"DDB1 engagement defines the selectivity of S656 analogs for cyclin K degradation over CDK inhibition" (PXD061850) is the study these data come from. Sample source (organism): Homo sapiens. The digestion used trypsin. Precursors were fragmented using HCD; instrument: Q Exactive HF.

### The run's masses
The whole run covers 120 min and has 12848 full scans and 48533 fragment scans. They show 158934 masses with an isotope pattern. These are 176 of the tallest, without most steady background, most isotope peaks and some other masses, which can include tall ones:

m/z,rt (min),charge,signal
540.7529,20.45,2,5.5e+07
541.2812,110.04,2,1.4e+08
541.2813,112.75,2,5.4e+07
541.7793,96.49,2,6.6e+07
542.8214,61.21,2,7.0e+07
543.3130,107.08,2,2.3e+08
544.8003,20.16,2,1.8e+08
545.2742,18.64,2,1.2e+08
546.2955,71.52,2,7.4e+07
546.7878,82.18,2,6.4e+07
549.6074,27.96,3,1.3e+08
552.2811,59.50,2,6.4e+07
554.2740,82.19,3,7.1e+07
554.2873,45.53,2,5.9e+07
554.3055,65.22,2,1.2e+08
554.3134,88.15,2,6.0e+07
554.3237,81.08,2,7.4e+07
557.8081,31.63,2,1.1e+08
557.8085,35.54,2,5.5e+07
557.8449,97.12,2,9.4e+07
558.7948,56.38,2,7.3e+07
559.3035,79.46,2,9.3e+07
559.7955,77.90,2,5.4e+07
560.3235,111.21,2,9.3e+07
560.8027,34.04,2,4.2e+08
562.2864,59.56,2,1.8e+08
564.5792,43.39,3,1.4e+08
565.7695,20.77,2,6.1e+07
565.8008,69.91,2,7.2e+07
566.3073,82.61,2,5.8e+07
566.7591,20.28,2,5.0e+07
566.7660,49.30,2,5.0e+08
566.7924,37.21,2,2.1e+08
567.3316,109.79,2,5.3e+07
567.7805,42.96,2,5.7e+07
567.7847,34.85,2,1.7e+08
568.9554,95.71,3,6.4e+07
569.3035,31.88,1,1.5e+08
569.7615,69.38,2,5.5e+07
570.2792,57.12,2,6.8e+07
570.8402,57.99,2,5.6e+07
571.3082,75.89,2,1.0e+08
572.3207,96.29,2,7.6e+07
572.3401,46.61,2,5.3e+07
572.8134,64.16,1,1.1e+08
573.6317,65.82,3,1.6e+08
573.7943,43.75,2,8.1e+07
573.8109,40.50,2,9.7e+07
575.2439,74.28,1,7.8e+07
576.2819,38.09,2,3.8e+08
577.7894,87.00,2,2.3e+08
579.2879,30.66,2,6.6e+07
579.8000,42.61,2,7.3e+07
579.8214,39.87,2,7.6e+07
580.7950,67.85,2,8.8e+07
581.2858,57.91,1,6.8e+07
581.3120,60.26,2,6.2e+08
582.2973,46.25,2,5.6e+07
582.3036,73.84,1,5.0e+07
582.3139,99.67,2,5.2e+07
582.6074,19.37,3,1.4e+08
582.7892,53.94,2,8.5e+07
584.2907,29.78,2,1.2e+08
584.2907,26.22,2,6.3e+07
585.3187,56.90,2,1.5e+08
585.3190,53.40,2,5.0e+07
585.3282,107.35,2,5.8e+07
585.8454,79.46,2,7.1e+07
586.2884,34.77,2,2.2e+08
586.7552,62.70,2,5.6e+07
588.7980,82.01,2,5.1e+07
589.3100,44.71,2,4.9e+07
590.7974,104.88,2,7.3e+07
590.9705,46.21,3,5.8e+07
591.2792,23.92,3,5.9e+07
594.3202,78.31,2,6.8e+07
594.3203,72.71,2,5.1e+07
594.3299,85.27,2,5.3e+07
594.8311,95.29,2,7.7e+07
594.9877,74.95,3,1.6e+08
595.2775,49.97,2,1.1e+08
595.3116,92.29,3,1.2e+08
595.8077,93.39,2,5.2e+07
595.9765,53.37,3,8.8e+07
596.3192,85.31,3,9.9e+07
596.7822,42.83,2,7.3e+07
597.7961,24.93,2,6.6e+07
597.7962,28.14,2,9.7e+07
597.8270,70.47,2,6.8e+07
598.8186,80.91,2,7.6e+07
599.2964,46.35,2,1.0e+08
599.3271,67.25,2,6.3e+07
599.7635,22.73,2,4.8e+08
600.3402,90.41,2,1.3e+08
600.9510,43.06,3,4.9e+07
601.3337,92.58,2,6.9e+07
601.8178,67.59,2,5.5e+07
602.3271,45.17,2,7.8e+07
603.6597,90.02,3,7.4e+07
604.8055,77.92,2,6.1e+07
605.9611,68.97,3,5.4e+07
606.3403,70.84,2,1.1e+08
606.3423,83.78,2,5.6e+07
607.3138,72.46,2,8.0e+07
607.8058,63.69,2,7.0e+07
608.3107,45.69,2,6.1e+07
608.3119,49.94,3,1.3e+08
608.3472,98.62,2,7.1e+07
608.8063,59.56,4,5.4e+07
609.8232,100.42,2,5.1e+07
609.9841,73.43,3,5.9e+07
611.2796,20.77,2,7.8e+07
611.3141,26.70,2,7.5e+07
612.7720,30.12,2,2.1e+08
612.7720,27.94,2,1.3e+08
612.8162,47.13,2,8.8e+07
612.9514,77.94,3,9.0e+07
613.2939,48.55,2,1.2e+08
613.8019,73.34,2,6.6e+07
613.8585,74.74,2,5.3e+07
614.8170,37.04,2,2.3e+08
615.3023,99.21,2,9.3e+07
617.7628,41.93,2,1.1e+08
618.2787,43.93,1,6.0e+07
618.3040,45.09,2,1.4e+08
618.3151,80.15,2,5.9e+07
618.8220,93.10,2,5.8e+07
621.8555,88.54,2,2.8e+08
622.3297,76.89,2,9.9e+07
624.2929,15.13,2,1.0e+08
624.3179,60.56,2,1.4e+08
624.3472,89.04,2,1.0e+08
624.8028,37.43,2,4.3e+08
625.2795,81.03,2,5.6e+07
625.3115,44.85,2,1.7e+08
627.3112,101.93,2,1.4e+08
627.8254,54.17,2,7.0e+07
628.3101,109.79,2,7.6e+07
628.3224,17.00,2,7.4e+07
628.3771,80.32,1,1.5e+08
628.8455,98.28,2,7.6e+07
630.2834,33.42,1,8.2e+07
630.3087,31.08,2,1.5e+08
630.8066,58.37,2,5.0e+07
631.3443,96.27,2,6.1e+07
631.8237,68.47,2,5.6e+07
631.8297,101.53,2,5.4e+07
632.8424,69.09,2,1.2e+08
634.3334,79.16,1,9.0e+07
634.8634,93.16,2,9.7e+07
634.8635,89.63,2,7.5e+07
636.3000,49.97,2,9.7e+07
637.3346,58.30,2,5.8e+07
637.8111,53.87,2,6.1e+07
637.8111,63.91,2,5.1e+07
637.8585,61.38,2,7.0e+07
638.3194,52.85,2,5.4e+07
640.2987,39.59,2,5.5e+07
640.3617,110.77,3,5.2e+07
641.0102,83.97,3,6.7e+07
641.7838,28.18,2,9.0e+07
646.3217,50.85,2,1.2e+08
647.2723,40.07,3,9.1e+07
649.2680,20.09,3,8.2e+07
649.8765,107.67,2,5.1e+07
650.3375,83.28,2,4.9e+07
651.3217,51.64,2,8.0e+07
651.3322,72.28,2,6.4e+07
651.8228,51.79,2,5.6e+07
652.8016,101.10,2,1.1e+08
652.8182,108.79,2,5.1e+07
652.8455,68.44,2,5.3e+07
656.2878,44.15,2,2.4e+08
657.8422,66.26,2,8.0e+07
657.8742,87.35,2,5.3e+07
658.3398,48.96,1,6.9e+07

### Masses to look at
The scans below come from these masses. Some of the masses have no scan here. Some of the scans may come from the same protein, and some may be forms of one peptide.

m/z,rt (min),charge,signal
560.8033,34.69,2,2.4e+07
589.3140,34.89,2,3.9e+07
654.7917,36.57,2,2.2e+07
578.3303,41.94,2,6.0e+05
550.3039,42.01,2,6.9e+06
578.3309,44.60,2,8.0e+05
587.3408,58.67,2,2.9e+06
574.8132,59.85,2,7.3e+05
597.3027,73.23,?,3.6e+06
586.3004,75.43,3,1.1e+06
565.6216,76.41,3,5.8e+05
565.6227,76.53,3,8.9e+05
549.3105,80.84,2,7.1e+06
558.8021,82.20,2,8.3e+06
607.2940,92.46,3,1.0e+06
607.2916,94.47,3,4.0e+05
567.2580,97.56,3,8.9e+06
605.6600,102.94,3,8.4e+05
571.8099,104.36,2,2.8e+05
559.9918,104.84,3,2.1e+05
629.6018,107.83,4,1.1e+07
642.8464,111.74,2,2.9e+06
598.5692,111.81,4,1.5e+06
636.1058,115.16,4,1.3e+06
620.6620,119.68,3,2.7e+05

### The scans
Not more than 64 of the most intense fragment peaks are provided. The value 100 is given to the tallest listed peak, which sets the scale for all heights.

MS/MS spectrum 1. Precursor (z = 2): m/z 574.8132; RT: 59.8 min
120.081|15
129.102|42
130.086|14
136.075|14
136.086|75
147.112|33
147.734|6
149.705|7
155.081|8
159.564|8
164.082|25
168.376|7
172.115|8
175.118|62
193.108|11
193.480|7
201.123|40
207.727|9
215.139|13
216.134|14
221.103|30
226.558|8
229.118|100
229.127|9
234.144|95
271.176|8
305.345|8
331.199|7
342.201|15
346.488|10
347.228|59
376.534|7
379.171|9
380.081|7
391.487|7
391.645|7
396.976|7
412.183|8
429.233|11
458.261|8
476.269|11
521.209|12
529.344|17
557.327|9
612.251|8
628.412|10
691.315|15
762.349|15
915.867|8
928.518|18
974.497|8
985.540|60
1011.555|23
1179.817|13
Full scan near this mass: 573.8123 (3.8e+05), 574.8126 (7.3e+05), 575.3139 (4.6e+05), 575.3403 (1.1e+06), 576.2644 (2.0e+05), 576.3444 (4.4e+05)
Peaks accounted for: 136.09: a1, 175.12: y1, 985.54: y10, 221.10: b2, 164.08: b1, 928.52: y9, 529.34: y5, 691.32: b7, 762.35: b8, 521.21: b5, 193.11: a2, 628.41: y6, 271.18: y2-NH3, 974.50: b10
Best hit: [+26.0157]-HGGENVAAVLR
Confidence in the match: more likely than not

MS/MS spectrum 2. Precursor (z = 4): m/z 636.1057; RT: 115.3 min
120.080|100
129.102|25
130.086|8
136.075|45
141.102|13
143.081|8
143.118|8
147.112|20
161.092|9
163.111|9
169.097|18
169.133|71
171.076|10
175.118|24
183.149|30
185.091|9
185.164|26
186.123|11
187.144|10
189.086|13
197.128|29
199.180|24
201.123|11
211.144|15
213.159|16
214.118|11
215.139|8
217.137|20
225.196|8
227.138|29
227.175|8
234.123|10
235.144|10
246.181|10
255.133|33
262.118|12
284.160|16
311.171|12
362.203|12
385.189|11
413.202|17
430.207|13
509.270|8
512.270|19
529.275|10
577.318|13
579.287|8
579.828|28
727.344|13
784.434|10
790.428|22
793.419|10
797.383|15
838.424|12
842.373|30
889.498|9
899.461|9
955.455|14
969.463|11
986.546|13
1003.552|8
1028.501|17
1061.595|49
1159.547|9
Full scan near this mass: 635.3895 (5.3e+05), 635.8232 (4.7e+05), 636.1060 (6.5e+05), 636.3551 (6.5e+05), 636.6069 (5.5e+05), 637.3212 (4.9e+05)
Peaks accounted for: 120.08: imm F, 255.13: b2, 227.14: a2, 129.10: y1-H2O, 790.43: y7, 147.11: y1, 512.27: b5, 413.20: b4, 986.55: y9, 577.32: y5, 311.17: internal-PVN, 385.19: internal-PGMV, 246.18: y2, 889.50: y8, 130.09: y1-NH3
Best hit: [+26.0157]-VETGVLKPGMVVTFAPVNVTTEVK
Confidence in the match: about even

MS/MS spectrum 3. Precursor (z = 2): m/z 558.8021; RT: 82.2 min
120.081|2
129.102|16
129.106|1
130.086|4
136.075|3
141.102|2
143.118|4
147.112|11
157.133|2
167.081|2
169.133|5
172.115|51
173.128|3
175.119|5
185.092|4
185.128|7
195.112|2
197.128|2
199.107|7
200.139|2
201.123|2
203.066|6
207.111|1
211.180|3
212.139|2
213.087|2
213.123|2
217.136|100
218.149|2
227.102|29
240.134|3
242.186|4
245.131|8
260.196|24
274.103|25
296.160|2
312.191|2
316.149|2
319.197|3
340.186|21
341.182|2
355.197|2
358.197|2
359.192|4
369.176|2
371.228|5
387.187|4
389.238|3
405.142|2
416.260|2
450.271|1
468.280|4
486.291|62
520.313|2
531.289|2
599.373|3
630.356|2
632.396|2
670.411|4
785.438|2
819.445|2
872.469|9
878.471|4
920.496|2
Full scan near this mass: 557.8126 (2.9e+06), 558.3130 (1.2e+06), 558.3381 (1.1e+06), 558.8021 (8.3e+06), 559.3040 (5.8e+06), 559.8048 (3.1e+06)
Peaks accounted for: 217.14: a2, 486.29: y4, 227.10: internal-PE, 274.10: internal-SDA, 260.20: y2, 340.19: internal-IPE, 129.10: y1-H2O, 147.11: y1, 872.47: y8, 245.13: b2, 199.11: internal-PE-CO, 185.13: internal-AI, 203.07: internal-SD, 371.23: y3-H2O, 130.09: y1-NH3, 387.19: internal-ISDA, 670.41: y6, 242.19: y2-H2O, 468.28: y4-H2O, 389.24: y3, 599.37: y5, 173.13: internal-IS-CO, 316.15: internal-ISD, 785.44: y7, 201.12: internal-IS, 157.13: internal-AI-CO
Best hit: MISDAIPELK
Confidence in the match: almost certain

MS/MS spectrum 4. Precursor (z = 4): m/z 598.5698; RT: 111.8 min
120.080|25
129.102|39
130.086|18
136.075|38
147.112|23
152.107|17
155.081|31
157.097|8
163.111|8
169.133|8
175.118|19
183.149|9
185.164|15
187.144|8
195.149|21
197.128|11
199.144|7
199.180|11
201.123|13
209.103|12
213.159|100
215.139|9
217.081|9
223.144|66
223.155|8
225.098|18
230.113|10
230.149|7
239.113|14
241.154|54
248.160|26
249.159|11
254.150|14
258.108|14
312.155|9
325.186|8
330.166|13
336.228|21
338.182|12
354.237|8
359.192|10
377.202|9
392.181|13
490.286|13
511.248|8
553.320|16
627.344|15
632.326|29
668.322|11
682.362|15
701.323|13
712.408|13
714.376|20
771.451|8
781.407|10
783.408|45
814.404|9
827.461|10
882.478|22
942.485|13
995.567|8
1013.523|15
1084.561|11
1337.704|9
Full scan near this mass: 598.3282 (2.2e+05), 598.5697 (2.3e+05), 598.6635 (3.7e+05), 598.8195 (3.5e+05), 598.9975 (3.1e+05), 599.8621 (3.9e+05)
Peaks accounted for: 213.16: a2, 223.14: b2-H2O, 241.15: b2, 129.10: y1-H2O, 136.08: imm Y, 155.08: internal-PG, 632.33: b5, 248.16: y2, 147.11: y1, 336.23: b3-H2O, 714.38: y6, 225.10: internal-SH, 130.09: y1-NH3, 1013.52: y9, 627.34: y5, 254.15: internal-PGV, 258.11: internal-AAD, 239.11: internal-HT, 942.49: y8, 201.12: internal-LS, 490.29: y4, 392.18: internal-LYD, 209.10: internal-AH, 338.18: internal-LSH, 197.13: internal-TL-H2O, 1084.56: y10, 359.19: y3-H2O, 827.46: y7, 1337.70: y13, 215.14: internal-TL, 377.20: y3, 187.14: internal-TL-CO, 354.24: b3, 511.25: internal-PGVAAD, 157.10: internal-GV, 325.19: internal-PGVA, 230.15: y2-H2O
Best hit: [+26.0157]-LTLYDIAHTPGVAADLSHIETK
Confidence in the match: highly likely

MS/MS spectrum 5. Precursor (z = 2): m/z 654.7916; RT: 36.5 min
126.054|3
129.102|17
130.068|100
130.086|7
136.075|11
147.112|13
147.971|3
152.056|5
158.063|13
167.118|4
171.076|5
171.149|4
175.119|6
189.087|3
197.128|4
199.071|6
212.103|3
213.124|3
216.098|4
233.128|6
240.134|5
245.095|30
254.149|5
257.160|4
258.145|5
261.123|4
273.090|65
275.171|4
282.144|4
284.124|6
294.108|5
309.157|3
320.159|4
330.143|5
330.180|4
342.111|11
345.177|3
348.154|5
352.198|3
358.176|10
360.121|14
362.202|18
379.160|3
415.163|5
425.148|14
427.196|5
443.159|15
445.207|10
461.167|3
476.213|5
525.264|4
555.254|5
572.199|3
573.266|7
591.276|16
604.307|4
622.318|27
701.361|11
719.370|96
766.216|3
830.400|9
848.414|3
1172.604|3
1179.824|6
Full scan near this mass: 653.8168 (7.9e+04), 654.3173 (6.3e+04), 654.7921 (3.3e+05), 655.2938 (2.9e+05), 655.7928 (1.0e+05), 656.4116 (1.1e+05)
Peaks accounted for: 130.07: a1, 719.37: y6, 273.09: b2, 245.10: a2, 622.32: y5, 362.20: y3, 129.10: y1-H2O, 443.16: b4-H2O, 360.12: b3, 158.06: b1, 147.11: y1, 342.11: b3-H2O, 701.36: y6-H2O, 136.08: imm Y, 358.18: internal-PPY, 445.21: internal-PPYS, 830.40: y7-H2O, 573.27: internal-PPYSQ, 130.09: y1-NH3, 233.13: internal-PY-CO, 348.15: internal-PYS, 476.21: internal-PYSQ, 258.15: y2-NH3, 171.08: internal-ST-H2O, 330.14: internal-PYS-H2O, 604.31: y5-H2O, 275.17: y2, 216.10: internal-SQ, 257.16: y2-H2O, 525.26: y4, 261.12: internal-PY, 345.18: y3-NH3, 848.41: y7, 189.09: internal-ST, 379.16: internal-YSQ, 461.17: b4, 572.20: b5-H2O
Best hit: [+26.0157]-MDSTEPPYSQK
Confidence in the match: highly likely

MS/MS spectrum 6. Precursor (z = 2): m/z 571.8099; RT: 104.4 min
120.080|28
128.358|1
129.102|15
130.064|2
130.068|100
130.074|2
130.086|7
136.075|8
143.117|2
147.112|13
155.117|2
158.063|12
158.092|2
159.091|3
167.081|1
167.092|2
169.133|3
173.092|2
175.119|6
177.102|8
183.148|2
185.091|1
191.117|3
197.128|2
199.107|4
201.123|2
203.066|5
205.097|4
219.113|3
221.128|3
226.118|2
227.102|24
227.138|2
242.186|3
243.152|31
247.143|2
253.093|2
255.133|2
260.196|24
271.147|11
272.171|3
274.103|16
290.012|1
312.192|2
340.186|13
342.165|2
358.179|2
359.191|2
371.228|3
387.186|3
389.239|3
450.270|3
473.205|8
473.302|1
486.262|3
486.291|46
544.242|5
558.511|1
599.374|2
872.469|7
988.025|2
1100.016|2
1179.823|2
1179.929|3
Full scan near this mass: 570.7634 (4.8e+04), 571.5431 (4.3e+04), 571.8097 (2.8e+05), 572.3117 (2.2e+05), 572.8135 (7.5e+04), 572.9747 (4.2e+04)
Against scan 3, the neutral mass is about 26.02 Da heavier. The peaks in common include that scan's y1, y2, y3, y4, y5 and y8. Moved by the same mass: scan 3's b2 to 271.15.
Peaks accounted for: 130.07: a1, 486.29: y4, 243.15: a2, 260.20: y2, 227.10: internal-PE, 274.10: internal-SDA, 129.10: y1-H2O, 147.11: y1, 340.19: internal-IPE, 158.06: b1, 271.15: b2, 473.21: b4, 872.47: y8, 130.09: y1-NH3, 203.07: internal-SD, 544.24: b5, 199.11: internal-PE-CO, 389.24: y3, 387.19: internal-ISDA, 371.23: y3-H2O, 242.19: y2-H2O, 201.12: internal-IS, 599.37: y5, 358.18: b3
Best hit: [+26.0157]-MISDAIPELK
Confidence in the match: highly likely

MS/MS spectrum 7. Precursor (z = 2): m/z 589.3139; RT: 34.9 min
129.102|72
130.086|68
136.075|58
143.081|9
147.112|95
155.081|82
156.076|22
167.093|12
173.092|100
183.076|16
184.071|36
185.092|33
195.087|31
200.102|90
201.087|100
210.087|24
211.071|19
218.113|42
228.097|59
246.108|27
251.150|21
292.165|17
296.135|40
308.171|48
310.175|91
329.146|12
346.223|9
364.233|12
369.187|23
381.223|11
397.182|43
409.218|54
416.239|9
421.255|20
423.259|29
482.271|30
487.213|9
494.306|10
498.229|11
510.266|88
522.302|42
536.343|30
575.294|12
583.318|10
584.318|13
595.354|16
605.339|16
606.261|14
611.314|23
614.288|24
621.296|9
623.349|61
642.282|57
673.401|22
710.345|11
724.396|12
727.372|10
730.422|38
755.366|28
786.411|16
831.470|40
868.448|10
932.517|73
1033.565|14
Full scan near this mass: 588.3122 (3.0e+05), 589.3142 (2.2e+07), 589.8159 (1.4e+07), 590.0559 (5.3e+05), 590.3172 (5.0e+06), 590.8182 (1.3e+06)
Peaks accounted for: 147.11: y1, 310.18: y2, 932.52: y8, 129.10: y1-H2O, 130.09: y1-NH3, 228.10: b2-H2O, 136.08: imm Y, 642.28: b6, 409.22: internal-TGHL, 308.17: internal-GHL, 397.18: internal-TTGH, 218.11: a2, 831.47: y7, 296.14: internal-TGH, 730.42: y6, 536.34: y4, 423.26: y3, 755.37: b7, 246.11: b2, 614.29: a6, 673.40: y5, 421.26: internal-GHLI, 292.17: y2-H2O, 1033.57: y9, 364.23: internal-HLI, 329.15: b3-H2O, 727.37: a7, 868.45: b8, 416.24: y7++, 487.21: b5-H2O
Best hit: [+57.0215]-STTTGHLIYK
Confidence in the match: highly likely

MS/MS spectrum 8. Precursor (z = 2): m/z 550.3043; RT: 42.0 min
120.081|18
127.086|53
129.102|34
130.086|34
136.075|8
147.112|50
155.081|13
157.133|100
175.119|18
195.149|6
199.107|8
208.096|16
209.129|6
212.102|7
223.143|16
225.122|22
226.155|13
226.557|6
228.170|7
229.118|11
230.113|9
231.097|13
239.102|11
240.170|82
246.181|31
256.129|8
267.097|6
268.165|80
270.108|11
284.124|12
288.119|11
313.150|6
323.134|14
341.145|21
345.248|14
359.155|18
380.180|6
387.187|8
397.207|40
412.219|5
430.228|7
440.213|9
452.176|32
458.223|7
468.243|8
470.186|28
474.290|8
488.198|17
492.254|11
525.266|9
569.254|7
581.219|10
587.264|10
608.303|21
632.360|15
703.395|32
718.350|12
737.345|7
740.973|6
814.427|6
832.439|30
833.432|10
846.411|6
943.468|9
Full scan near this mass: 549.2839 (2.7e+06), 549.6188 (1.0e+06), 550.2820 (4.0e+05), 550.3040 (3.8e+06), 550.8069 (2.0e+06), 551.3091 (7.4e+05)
Peaks accounted for: 240.17: a2, 268.17: b2, 147.11: y1, 397.21: b3, 130.09: y1-NH3, 129.10: y1-H2O, 703.40: y7, 246.18: y2, 832.44: y8, 608.30: b6-H2O, 359.16: internal-EAGT, 632.36: y6, 345.25: y3, 231.10: internal-TE, 270.11: internal-GTE-H2O, 229.12: internal-EV, 288.12: internal-GTE, 525.27: b5, 230.11: internal-AGT, 943.47: y9-NH3, 474.29: y4, 468.24: b4, 387.19: internal-GTEV, 737.35: b7-H2O, 228.17: y2-H2O, 212.10: internal-AGT-H2O, 380.18: b3-NH3, 814.43: y8-H2O
Best hit: [+26.0157]-IQEAGTEVVK
Confidence in the match: highly likely

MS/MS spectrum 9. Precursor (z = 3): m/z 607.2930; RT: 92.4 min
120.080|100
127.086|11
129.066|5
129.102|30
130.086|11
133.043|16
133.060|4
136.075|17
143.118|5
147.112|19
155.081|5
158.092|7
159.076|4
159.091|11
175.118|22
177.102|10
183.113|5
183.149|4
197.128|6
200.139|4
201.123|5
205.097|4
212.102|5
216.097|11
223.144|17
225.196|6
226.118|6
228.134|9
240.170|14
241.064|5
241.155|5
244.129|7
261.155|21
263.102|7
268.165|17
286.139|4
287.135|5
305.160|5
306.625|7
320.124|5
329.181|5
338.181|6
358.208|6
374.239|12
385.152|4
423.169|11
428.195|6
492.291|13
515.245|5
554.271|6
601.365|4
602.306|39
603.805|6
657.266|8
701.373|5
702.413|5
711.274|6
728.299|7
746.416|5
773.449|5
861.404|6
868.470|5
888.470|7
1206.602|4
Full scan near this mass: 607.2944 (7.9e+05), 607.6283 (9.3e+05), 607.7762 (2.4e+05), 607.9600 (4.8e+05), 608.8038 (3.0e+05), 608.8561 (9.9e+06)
Peaks accounted for: 120.08: imm F, 129.10: y1-H2O, 261.16: y2, 147.11: y1, 268.17: b2, 133.04: imm C(cam), 240.17: a2, 374.24: y3, 127.09: a1, 216.10: internal-TN, 130.09: y1-NH3, 177.10: internal-GF-CO, 228.13: internal-NI, 657.27: b5, 728.30: b6, 263.10: internal-FD, 888.47: y8, 244.13: y2-NH3, 428.20: b3, 711.27: b6-NH3, 702.41: y6, 287.14: internal-ATN, 129.07: internal-AG, 773.45: y7, 320.12: internal-GFD, 155.08: b1, 329.18: internal-TNI, 200.14: internal-NI-CO, 601.37: y5, 205.10: internal-GF
Best hit: [+26.0157]-QLC[+57.0215]DNAGFDATNILNK
Confidence in the match: highly likely

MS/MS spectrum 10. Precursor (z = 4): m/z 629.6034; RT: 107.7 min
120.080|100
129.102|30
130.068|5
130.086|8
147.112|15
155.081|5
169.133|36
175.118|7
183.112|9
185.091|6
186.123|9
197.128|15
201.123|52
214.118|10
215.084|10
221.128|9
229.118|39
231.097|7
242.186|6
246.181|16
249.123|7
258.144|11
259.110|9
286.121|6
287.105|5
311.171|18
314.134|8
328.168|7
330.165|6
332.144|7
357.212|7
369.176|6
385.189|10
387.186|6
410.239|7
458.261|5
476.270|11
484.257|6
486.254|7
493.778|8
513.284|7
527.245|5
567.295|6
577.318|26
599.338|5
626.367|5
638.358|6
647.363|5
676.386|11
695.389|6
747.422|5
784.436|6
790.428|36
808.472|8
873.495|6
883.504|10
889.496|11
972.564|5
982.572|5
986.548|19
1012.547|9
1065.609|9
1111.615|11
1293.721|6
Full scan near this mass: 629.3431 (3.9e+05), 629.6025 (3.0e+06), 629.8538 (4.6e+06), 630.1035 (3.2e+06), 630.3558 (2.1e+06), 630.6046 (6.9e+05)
Peaks accounted for: 120.08: imm F, 201.12: a2, 229.12: b2, 169.13: internal-PV-CO, 790.43: y7, 129.10: y1-H2O, 577.32: y5, 986.55: y9, 311.17: internal-PVN, 246.18: y2, 197.13: internal-PV, 147.11: y1, 889.50: y8, 1111.62: b11, 676.39: y6, 476.27: y4, 258.14: internal-TGV, 385.19: internal-PGMV, 214.12: internal-VN, 221.13: internal-TF-CO, 186.12: internal-VN-CO, 1012.55: b10, 314.13: internal-TTE-H2O, 493.78: y9++, 130.09: y1-NH3, 249.12: internal-TF, 486.25: b5, 231.10: internal-ET, 357.21: y3-H2O, 410.24: internal-PVNV, 332.14: internal-TTE, 1293.72: b13-H2O, 369.18: b4-H2O, 330.17: b3, 484.26: internal-PGMVV, 387.19: b4, 286.12: internal-PGM, 242.19: internal-LK, 458.26: y4-H2O, 155.08: internal-PG, 599.34: b6, 647.36: b13-H2O++
Best hit: VETGVLKPGMVVTFAPVNVTTEVK
Confidence in the match: almost certain

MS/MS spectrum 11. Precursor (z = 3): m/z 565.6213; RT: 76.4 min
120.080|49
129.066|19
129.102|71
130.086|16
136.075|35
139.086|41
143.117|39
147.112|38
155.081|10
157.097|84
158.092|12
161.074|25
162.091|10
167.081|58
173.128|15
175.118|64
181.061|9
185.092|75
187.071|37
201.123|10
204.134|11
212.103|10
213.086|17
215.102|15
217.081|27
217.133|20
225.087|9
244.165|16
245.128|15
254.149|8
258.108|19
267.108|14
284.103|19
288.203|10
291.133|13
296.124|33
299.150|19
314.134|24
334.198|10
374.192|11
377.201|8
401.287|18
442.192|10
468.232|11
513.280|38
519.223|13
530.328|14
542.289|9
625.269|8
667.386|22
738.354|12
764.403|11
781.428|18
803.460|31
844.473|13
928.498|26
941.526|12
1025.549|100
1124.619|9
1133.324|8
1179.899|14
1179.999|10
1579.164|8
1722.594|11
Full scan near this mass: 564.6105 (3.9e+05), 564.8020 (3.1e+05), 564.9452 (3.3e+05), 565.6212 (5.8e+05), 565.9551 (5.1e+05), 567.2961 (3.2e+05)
Peaks accounted for: 1025.55: y8, 157.10: a2, 185.09: b2, 175.12: y1, 167.08: b2-H2O, 120.08: imm F, 513.28: y8++, 187.07: internal-GE, 296.12: b3-H2O, 217.08: internal-SE, 928.50: y7, 314.13: b3, 667.39: y5, 217.13: internal-PF-CO, 129.07: internal-AG, 258.11: internal-EAG, 401.29: y3, 781.43: y6, 245.13: internal-PF, 267.11: internal-HE, 530.33: y4, 158.09: y1-NH3, 738.35: internal-PFNHEI, 764.40: y6-NH3, 442.19: b5, 288.20: y2, 334.20: y5++, 1124.62: y9, 625.27: internal-PFNHE
Best hit: [+26.0157]-ASEAGEVPFNHEILR
Confidence in the match: highly likely

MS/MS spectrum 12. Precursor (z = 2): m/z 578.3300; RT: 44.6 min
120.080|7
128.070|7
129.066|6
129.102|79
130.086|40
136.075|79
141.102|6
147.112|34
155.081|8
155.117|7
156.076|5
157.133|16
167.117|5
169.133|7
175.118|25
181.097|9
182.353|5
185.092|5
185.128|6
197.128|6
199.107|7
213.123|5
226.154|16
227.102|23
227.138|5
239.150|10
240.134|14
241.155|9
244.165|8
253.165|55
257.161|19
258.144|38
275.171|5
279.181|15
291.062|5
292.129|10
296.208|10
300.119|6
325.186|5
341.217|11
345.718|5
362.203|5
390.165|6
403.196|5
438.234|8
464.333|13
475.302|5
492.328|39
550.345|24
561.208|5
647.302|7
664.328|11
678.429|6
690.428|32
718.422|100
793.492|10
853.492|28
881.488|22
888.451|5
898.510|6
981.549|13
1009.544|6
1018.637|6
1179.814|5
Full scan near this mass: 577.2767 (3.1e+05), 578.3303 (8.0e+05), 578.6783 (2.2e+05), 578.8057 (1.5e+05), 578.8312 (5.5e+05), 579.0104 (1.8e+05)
Peaks accounted for: 718.42: b6, 129.10: y1-H2O, 136.08: imm Y, 130.09: y1-NH3, 492.33: b4, 258.14: y2-NH3, 147.11: y1, 690.43: a6, 853.49: a7, 227.10: internal-PE, 881.49: b7, 257.16: y2-H2O, 279.18: b2-NH3, 981.55: a8, 464.33: a4, 664.33: y5, 296.21: b2, 292.13: internal-YQ, 438.23: y3, 169.13: internal-PV-CO, 199.11: internal-PE-CO, 647.30: y5-NH3, 1009.54: b8, 197.13: internal-PV, 390.17: internal-PEY, 475.30: b4-NH3, 275.17: y2
Best hit: [+26.0157]-IRPVPEYQK
Confidence in the match: highly likely

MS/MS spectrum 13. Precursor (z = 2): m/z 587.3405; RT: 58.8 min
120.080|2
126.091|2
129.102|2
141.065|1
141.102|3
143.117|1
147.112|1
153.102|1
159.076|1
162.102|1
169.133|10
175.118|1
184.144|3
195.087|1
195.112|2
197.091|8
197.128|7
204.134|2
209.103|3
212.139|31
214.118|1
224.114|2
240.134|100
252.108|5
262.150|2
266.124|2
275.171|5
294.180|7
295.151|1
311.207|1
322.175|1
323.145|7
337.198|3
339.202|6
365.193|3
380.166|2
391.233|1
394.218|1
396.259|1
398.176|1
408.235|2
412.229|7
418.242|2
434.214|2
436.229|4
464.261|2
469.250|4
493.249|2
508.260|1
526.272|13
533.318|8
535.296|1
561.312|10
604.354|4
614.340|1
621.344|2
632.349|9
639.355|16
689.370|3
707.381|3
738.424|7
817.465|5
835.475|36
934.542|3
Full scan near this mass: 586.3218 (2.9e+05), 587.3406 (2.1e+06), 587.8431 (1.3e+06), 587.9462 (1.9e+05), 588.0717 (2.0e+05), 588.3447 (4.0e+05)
Peaks accounted for: 240.13: b2, 835.48: y9, 212.14: a2, 639.36: y7, 526.27: y6, 169.13: internal-VP-CO, 561.31: internal-PVIGGH, 197.13: internal-VP, 412.23: y4, 323.15: internal-GGHA, 738.42: y8, 339.20: b3, 252.11: internal-GGH, 275.17: y3, 469.25: y5, 209.10: internal-HA, 934.54: y10, 365.19: internal-IGGH, 266.12: internal-GHA, 418.24: y9++, 129.10: y1-H2O, 204.13: y2, 126.09: b1, 214.12: internal-NV, 195.09: internal-GH, 147.11: y1, 311.21: a3, 322.18: b3-NH3, 394.22: y4-H2O
Best hit: [+26.0157]-VNVPVIGGHAGK
Confidence in the match: highly likely

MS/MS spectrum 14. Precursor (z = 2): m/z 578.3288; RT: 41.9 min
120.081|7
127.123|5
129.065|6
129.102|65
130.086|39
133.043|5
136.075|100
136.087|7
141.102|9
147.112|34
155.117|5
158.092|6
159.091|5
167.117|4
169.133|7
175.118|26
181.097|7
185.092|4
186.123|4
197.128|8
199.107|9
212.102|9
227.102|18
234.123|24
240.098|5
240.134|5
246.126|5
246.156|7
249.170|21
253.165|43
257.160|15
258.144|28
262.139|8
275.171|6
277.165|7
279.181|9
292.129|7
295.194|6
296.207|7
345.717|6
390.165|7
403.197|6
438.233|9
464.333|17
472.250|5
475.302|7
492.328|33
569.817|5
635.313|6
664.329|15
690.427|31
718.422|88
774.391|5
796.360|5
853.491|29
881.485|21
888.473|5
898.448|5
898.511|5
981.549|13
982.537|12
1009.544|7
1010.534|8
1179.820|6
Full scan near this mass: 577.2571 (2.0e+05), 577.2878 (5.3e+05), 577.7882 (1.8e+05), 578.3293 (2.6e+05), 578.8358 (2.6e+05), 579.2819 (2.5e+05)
Same precursor as scan 12, but 3 min earlier. The peaks in common include scan 12's b4, b6, b7, b8, y1, y2, y3 and y5.
Peaks accounted for: 136.08: imm Y, 718.42: b6, 129.10: y1-H2O, 130.09: y1-NH3, 147.11: y1, 492.33: b4, 690.43: a6, 853.49: a7, 258.14: y2-NH3, 881.49: b7, 227.10: internal-PE, 464.33: a4, 257.16: y2-H2O, 664.33: y5, 981.55: a8, 199.11: internal-PE-CO, 438.23: y3, 279.18: b2-NH3, 197.13: internal-PV, 292.13: internal-YQ, 169.13: internal-PV-CO, 475.30: b4-NH3, 296.21: b2, 390.17: internal-PEY, 1009.54: b8, 275.17: y2, 295.19: b5++, 569.82: prec-NH3++
Best hit: [+26.0157]-IRPVPEYQK
Confidence in the match: more likely than not

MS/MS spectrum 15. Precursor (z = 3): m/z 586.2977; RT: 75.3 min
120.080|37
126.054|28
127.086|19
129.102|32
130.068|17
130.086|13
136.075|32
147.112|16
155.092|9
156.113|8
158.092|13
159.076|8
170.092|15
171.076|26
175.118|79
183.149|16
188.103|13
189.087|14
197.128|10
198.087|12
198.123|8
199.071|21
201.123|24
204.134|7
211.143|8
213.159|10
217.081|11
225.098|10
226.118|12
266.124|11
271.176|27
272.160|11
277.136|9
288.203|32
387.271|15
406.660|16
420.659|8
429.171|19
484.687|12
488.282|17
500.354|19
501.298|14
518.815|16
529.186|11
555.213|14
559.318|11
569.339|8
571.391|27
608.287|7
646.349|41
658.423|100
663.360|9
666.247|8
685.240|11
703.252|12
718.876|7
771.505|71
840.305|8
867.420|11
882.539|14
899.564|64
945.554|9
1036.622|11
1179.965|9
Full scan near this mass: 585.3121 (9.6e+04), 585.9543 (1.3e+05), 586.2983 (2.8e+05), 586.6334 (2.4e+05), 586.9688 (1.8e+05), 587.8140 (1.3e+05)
Peaks accounted for: 658.42: y6, 175.12: y1, 771.51: y7, 899.56: y8, 288.20: y2, 271.18: y2-NH3, 571.39: y5, 201.12: internal-IS, 199.07: b2-NH3, 500.35: y4, 518.82: y9++, 387.27: y3, 882.54: y8-NH3, 189.09: internal-SE-CO, 188.10: a2, 158.09: y1-NH3, 198.09: b2-H2O, 703.25: b7-H2O, 484.69: b9-H2O++, 1036.62: y9, 217.08: internal-SE, 266.12: internal-HQ, 529.19: b5-H2O, 272.16: internal-ISA, 225.10: internal-SH, 213.16: internal-LV, 663.36: y12++, 840.31: b8-H2O, 159.08: internal-SA, 420.66: b8-H2O++, 718.88: y13-H2O++
Best hit: QSSEDSSHQISALVLR
Confidence in the match: almost certain

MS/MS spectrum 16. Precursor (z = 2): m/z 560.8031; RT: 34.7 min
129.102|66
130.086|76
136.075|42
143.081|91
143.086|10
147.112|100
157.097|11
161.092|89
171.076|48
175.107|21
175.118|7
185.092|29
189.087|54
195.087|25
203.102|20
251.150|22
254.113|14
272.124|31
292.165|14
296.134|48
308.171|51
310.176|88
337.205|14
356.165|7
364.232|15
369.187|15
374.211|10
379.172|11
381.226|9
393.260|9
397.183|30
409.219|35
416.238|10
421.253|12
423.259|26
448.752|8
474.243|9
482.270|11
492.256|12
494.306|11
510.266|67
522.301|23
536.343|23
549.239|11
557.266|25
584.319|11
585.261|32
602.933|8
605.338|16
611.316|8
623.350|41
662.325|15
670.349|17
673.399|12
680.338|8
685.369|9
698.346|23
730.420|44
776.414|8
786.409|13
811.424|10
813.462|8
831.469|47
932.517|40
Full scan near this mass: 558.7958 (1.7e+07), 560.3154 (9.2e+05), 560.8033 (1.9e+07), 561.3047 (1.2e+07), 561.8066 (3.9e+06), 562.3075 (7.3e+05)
Against scan 7, the neutral mass is about 57.02 Da lighter. Shared peaks include scan 7's y2, y3, y4, y5, y6, y7, y7++ and y8. Shifted by that mass: that scan's b2 to 189.09, b6 to 585.26, b7 to 698.35, b8 to 811.42.
Peaks accounted for: 147.11: y1, 161.09: a2, 310.18: y2, 130.09: y1-NH3, 129.10: y1-H2O, 189.09: b2, 308.17: internal-GHL, 171.08: b2-H2O, 296.13: internal-TGH, 831.47: y7, 730.42: y6, 136.08: imm Y, 932.52: y8, 409.22: internal-TGHL, 585.26: b6, 272.12: b3-H2O, 397.18: internal-TTGH, 185.09: internal-TT-H2O, 423.26: y3, 195.09: internal-GH, 557.27: a6, 536.34: y4, 698.35: b7, 251.15: internal-HL, 175.11: internal-TT-CO, 203.10: internal-TT, 670.35: a7, 364.23: internal-HLI, 337.21: y5++, 292.17: y2-H2O, 421.25: internal-GHLI, 673.40: y5, 416.24: y7++, 811.42: b8, 680.34: b7-H2O, 813.46: y7-H2O
Best hit: STTTGHLIYK
Confidence in the match: almost certain

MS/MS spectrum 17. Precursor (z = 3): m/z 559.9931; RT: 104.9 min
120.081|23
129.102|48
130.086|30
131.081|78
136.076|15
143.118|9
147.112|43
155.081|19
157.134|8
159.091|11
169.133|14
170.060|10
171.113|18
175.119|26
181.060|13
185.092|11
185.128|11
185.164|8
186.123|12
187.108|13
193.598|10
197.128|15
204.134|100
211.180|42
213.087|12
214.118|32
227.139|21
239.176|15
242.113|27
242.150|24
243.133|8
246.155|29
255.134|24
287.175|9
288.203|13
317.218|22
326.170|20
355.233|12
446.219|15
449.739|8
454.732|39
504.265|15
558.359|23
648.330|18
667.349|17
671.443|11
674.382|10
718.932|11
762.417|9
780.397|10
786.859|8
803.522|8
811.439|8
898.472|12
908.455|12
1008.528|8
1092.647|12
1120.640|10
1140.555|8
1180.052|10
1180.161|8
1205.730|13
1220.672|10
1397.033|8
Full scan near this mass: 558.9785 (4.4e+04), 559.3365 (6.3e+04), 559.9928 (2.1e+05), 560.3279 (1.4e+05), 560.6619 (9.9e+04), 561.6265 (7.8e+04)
Peaks accounted for: 204.13: y2, 129.10: y1-H2O, 147.11: y1, 454.73: b8++, 214.12: a2, 130.09: y1-NH3, 242.11: b2, 242.15: internal-IGA, 558.36: y6, 317.22: y3, 446.22: b8-NH3++, 504.27: b9++, 187.11: y2-NH3, 355.23: internal-IGAL, 908.46: b8, 186.12: y2-H2O, 718.93: y14++, 671.44: y7, 780.40: b7
Best hit: [+26.0157]-SQEGRPVQVIGALIGK
Confidence in the match: highly likely

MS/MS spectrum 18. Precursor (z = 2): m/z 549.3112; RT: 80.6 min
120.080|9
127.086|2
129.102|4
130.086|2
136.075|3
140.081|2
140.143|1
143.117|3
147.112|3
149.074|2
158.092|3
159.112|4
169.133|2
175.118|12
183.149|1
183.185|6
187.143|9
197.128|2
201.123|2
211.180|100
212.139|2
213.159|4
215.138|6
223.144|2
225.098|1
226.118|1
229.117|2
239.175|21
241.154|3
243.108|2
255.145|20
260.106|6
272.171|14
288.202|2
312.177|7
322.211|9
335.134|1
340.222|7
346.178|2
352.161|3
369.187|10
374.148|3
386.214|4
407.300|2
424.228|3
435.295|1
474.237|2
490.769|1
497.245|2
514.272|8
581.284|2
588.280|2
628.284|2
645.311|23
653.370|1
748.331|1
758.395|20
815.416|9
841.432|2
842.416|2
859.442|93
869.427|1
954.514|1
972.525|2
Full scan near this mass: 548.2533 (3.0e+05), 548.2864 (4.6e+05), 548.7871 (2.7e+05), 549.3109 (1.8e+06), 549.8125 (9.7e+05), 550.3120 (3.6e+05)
Peaks accounted for: 211.18: a2, 859.44: y7, 645.31: y5, 239.18: b2, 758.40: y6, 255.15: y2-NH3, 272.17: y2, 175.12: y1, 369.19: y3-NH3, 322.21: b3-H2O, 187.14: internal-IT-CO, 514.27: y4, 340.22: b3, 260.11: internal-MQ, 215.14: internal-IT, 386.21: y3, 374.15: internal-MQN, 158.09: y1-NH3, 497.25: y4-NH3, 243.11: internal-QN, 842.42: y7-NH3, 346.18: internal-TIM, 474.24: internal-TIMQ, 628.28: y5-NH3, 841.43: y7-H2O, 972.53: y8, 197.13: internal-IT-H2O, 954.51: y8-H2O, 435.30: b4-H2O
Best hit: [+26.0157]-VITIMQNPR
Confidence in the match: more likely than not

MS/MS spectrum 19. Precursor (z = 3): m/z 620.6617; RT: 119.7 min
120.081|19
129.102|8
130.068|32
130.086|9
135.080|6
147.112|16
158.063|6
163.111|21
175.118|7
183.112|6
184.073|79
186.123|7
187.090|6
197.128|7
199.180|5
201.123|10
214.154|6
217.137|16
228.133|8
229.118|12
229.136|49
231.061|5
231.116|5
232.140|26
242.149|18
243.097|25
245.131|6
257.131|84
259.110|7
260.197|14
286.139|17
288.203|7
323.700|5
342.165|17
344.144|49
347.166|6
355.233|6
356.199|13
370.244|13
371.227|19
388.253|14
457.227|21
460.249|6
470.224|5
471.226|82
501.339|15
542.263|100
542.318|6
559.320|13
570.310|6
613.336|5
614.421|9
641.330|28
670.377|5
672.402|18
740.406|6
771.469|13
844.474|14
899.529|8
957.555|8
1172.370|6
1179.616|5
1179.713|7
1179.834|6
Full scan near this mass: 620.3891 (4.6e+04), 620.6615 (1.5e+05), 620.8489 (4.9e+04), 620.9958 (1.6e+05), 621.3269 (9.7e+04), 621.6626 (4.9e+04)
Peaks accounted for: 542.26: b5, 257.13: b2, 471.23: b4, 229.14: a2, 344.14: internal-LDD, 130.07: a1, 641.33: b6, 457.23: internal-LDDL, 371.23: y3-NH3, 242.15: internal-LQ, 286.14: internal-VDA, 217.14: internal-ML-CO, 147.11: y1, 501.34: y4, 388.25: y3, 844.47: y7, 260.20: y2, 370.24: y3-H2O, 356.20: b3, 229.12: internal-LD, 201.12: internal-LD-CO, 130.09: y1-NH3, 614.42: y5, 957.56: y8, 129.10: y1-H2O, 158.06: b1, 355.23: internal-LLQ, 245.13: internal-ML, 214.15: internal-LQ-CO, 231.06: internal-DD, 231.12: internal-VM, 613.34: a6
Best hit: [+26.0157]-MVVDAVMMLDDLLQLK
Confidence in the match: highly likely

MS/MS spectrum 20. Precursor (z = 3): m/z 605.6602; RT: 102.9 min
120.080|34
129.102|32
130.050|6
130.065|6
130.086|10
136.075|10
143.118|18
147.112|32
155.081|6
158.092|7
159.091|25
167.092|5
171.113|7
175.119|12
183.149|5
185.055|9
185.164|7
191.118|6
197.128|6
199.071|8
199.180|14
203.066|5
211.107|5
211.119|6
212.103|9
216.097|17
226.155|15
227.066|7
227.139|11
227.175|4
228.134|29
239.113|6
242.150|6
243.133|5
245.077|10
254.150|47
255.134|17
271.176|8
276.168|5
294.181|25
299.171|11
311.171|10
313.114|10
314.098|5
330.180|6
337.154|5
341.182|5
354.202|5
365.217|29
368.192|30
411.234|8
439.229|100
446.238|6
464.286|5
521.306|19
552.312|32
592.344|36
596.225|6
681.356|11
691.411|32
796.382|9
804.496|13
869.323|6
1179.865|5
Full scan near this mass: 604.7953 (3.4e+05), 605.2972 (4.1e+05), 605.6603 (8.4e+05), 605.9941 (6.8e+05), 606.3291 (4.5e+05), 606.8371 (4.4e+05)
Peaks accounted for: 439.23: b5, 254.15: b2, 592.34: y6, 120.08: imm F, 147.11: y1, 129.10: y1-H2O, 691.41: y7, 552.31: b6, 368.19: b4, 228.13: internal-VAG, 365.22: y3, 294.18: y2, 521.31: y5, 143.12: internal-VA-CO, 216.10: internal-SQ, 226.16: a2, 804.50: y8, 681.36: b7, 299.17: internal-GGAL, 130.09: y1-NH3, 311.17: b3, 245.08: internal-ED, 796.38: b8, 185.06: internal-DS-H2O, 411.23: a5, 171.11: internal-VA, 227.07: internal-ED-H2O, 242.15: internal-QL, 276.17: y2-H2O, 203.07: internal-DS, 243.13: internal-LE, 464.29: y4
Best hit: [+26.0157]-VQGGALEDSQLVAGVAFK
Confidence in the match: highly likely

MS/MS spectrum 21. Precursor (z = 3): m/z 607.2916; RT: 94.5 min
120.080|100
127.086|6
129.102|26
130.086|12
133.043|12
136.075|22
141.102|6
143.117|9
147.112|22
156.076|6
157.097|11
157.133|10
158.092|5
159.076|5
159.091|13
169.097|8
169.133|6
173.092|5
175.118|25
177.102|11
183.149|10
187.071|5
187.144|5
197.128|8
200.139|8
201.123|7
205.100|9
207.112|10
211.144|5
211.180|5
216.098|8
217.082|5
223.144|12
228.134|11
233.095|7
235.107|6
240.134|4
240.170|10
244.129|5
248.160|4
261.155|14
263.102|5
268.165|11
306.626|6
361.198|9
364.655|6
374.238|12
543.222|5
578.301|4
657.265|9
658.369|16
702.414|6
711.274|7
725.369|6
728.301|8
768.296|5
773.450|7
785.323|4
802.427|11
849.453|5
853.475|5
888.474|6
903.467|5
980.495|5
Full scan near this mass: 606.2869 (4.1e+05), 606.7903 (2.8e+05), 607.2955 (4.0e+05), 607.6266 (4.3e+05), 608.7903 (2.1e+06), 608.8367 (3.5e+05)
The same precursor as scan 9, but 2 min later. The peaks in common include that scan's b5, b6, y1, y2, y3, y6, y7 and y8.
Peaks accounted for: 120.08: imm F, 129.10: y1-H2O, 147.11: y1, 261.16: y2, 374.24: y3, 130.09: y1-NH3, 133.04: imm C(cam), 268.17: b2, 240.17: a2, 657.27: b5, 728.30: b6, 711.27: b6-NH3, 773.45: y7, 888.47: y8, 702.41: y6, 127.09: a1, 768.30: b7-NH3, 543.22: b4, 244.13: y2-NH3, 785.32: b7
Best hit: [+26.0157]-QLC[+57.0215]DNAGFDATNILNK
Confidence in the match: highly likely

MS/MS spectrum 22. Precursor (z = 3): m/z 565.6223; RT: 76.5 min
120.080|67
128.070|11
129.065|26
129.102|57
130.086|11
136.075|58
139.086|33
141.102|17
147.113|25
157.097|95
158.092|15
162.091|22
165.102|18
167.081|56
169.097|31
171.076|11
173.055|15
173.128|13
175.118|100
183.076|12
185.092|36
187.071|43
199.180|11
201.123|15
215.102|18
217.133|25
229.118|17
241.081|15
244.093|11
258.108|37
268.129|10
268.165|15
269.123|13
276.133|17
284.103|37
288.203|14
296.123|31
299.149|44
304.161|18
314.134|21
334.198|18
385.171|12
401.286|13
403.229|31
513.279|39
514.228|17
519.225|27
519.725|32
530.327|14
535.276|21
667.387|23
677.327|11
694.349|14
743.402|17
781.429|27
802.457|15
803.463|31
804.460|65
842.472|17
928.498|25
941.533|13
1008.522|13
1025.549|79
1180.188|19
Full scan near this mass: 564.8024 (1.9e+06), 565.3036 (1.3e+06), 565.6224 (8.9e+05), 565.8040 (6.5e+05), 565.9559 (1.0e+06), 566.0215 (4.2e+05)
The same precursor as scan 11 and at about the same time. The peaks in common include that scan's y3, y4, y5, y5++, y6, y7, y8 and y8++.
Peaks accounted for: 175.12: y1, 157.10: a2, 1025.55: y8, 120.08: imm F, 167.08: b2-H2O, 187.07: internal-GE, 513.28: y8++, 258.11: internal-EAG, 185.09: b2, 296.12: b3-H2O, 781.43: y6, 129.07: internal-AG, 928.50: y7, 667.39: y5, 314.13: b3, 334.20: y5++, 229.12: internal-EV, 158.09: y1-NH3, 201.12: internal-EV-CO, 530.33: y4, 288.20: y2, 401.29: y3, 1008.52: y8-NH3, 385.17: b4
Best hit: [+26.0157]-ASEAGEVPFNHEILR
Confidence in the match: highly likely

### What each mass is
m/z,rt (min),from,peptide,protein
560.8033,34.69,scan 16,STTTGHLIYK,EEF1A1 (or a close relative)
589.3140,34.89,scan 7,[+57.0215]-STTTGHLIYK,EEF1A1 (or a close relative)
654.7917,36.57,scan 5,[+26.0157]-MDSTEPPYSQK,EEF1A1 (or a close relative)
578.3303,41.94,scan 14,[+26.0157]-IRPVPEYQK (uncertain),"AGPS, if the peptide is right"
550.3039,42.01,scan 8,[+26.0157]-IQEAGTEVVK,MDH2
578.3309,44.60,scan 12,[+26.0157]-IRPVPEYQK,AGPS
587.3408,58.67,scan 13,[+26.0157]-VNVPVIGGHAGK,MDH2
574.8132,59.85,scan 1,[+26.0157]-HGGENVAAVLR (uncertain),"ILVBL, if the peptide is right"
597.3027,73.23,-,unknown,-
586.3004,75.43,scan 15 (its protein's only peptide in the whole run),QSSEDSSHQISALVLR,RABEP1 (rests on one peptide)
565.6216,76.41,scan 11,[+26.0157]-ASEAGEVPFNHEILR,COPS6
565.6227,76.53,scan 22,[+26.0157]-ASEAGEVPFNHEILR,COPS6
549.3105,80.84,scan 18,[+26.0157]-VITIMQNPR (uncertain),"RPS18, if the peptide is right"
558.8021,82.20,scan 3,MISDAIPELK,MDH2
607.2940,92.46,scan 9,[+26.0157]-QLC[+57.0215]DNAGFDATNILNK,CCT7
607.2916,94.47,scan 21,[+26.0157]-QLC[+57.0215]DNAGFDATNILNK,CCT7
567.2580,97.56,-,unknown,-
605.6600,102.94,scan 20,[+26.0157]-VQGGALEDSQLVAGVAFK,CCT7
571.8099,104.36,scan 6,[+26.0157]-MISDAIPELK,MDH2
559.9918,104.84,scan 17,[+26.0157]-SQEGRPVQVIGALIGK,COPS6
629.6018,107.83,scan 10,VETGVLKPGMVVTFAPVNVTTEVK,EEF1A1 (or a close relative)
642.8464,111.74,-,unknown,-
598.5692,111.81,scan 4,[+26.0157]-LTLYDIAHTPGVAADLSHIETK,MDH2
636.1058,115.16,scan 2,[+26.0157]-VETGVLKPGMVVTFAPVNVTTEVK (only a guess),"EEF1A1 (or a close relative), if the peptide is right"
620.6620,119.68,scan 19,[+26.0157]-MVVDAVMMLDDLLQLK,CCT7

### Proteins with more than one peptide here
- Scans 3, 4, 6, 8 and 13: 4 peptides of Malate dehydrogenase, mitochondrial (MDH2, P40926). These scans cover residues 53-74, 192-203, 230-239 and 315-324 of its 338 residues.
- Scans 5, 7, 10 and 16: 3 peptides of Elongation factor 1-alpha 1 (EEF1A1, P68104). These scans cover residues 21-30, 155-165 and 267-290 of its 462 residues. Each could also come from a close relative. Scan 2 may belong here too.
- Scans 9, 19, 20 and 21: 3 peptides of T-complex protein 1 subunit eta (CCT7, Q99832). These scans cover residues 178-193, 200-217 and 448-463 of its 543 residues.
- Scans 11, 17 and 22: 2 peptides of COP9 signalosome complex subunit 6 (COPS6, Q7L5N1). These scans cover residues 60-75 and 244-258 of its 327 residues.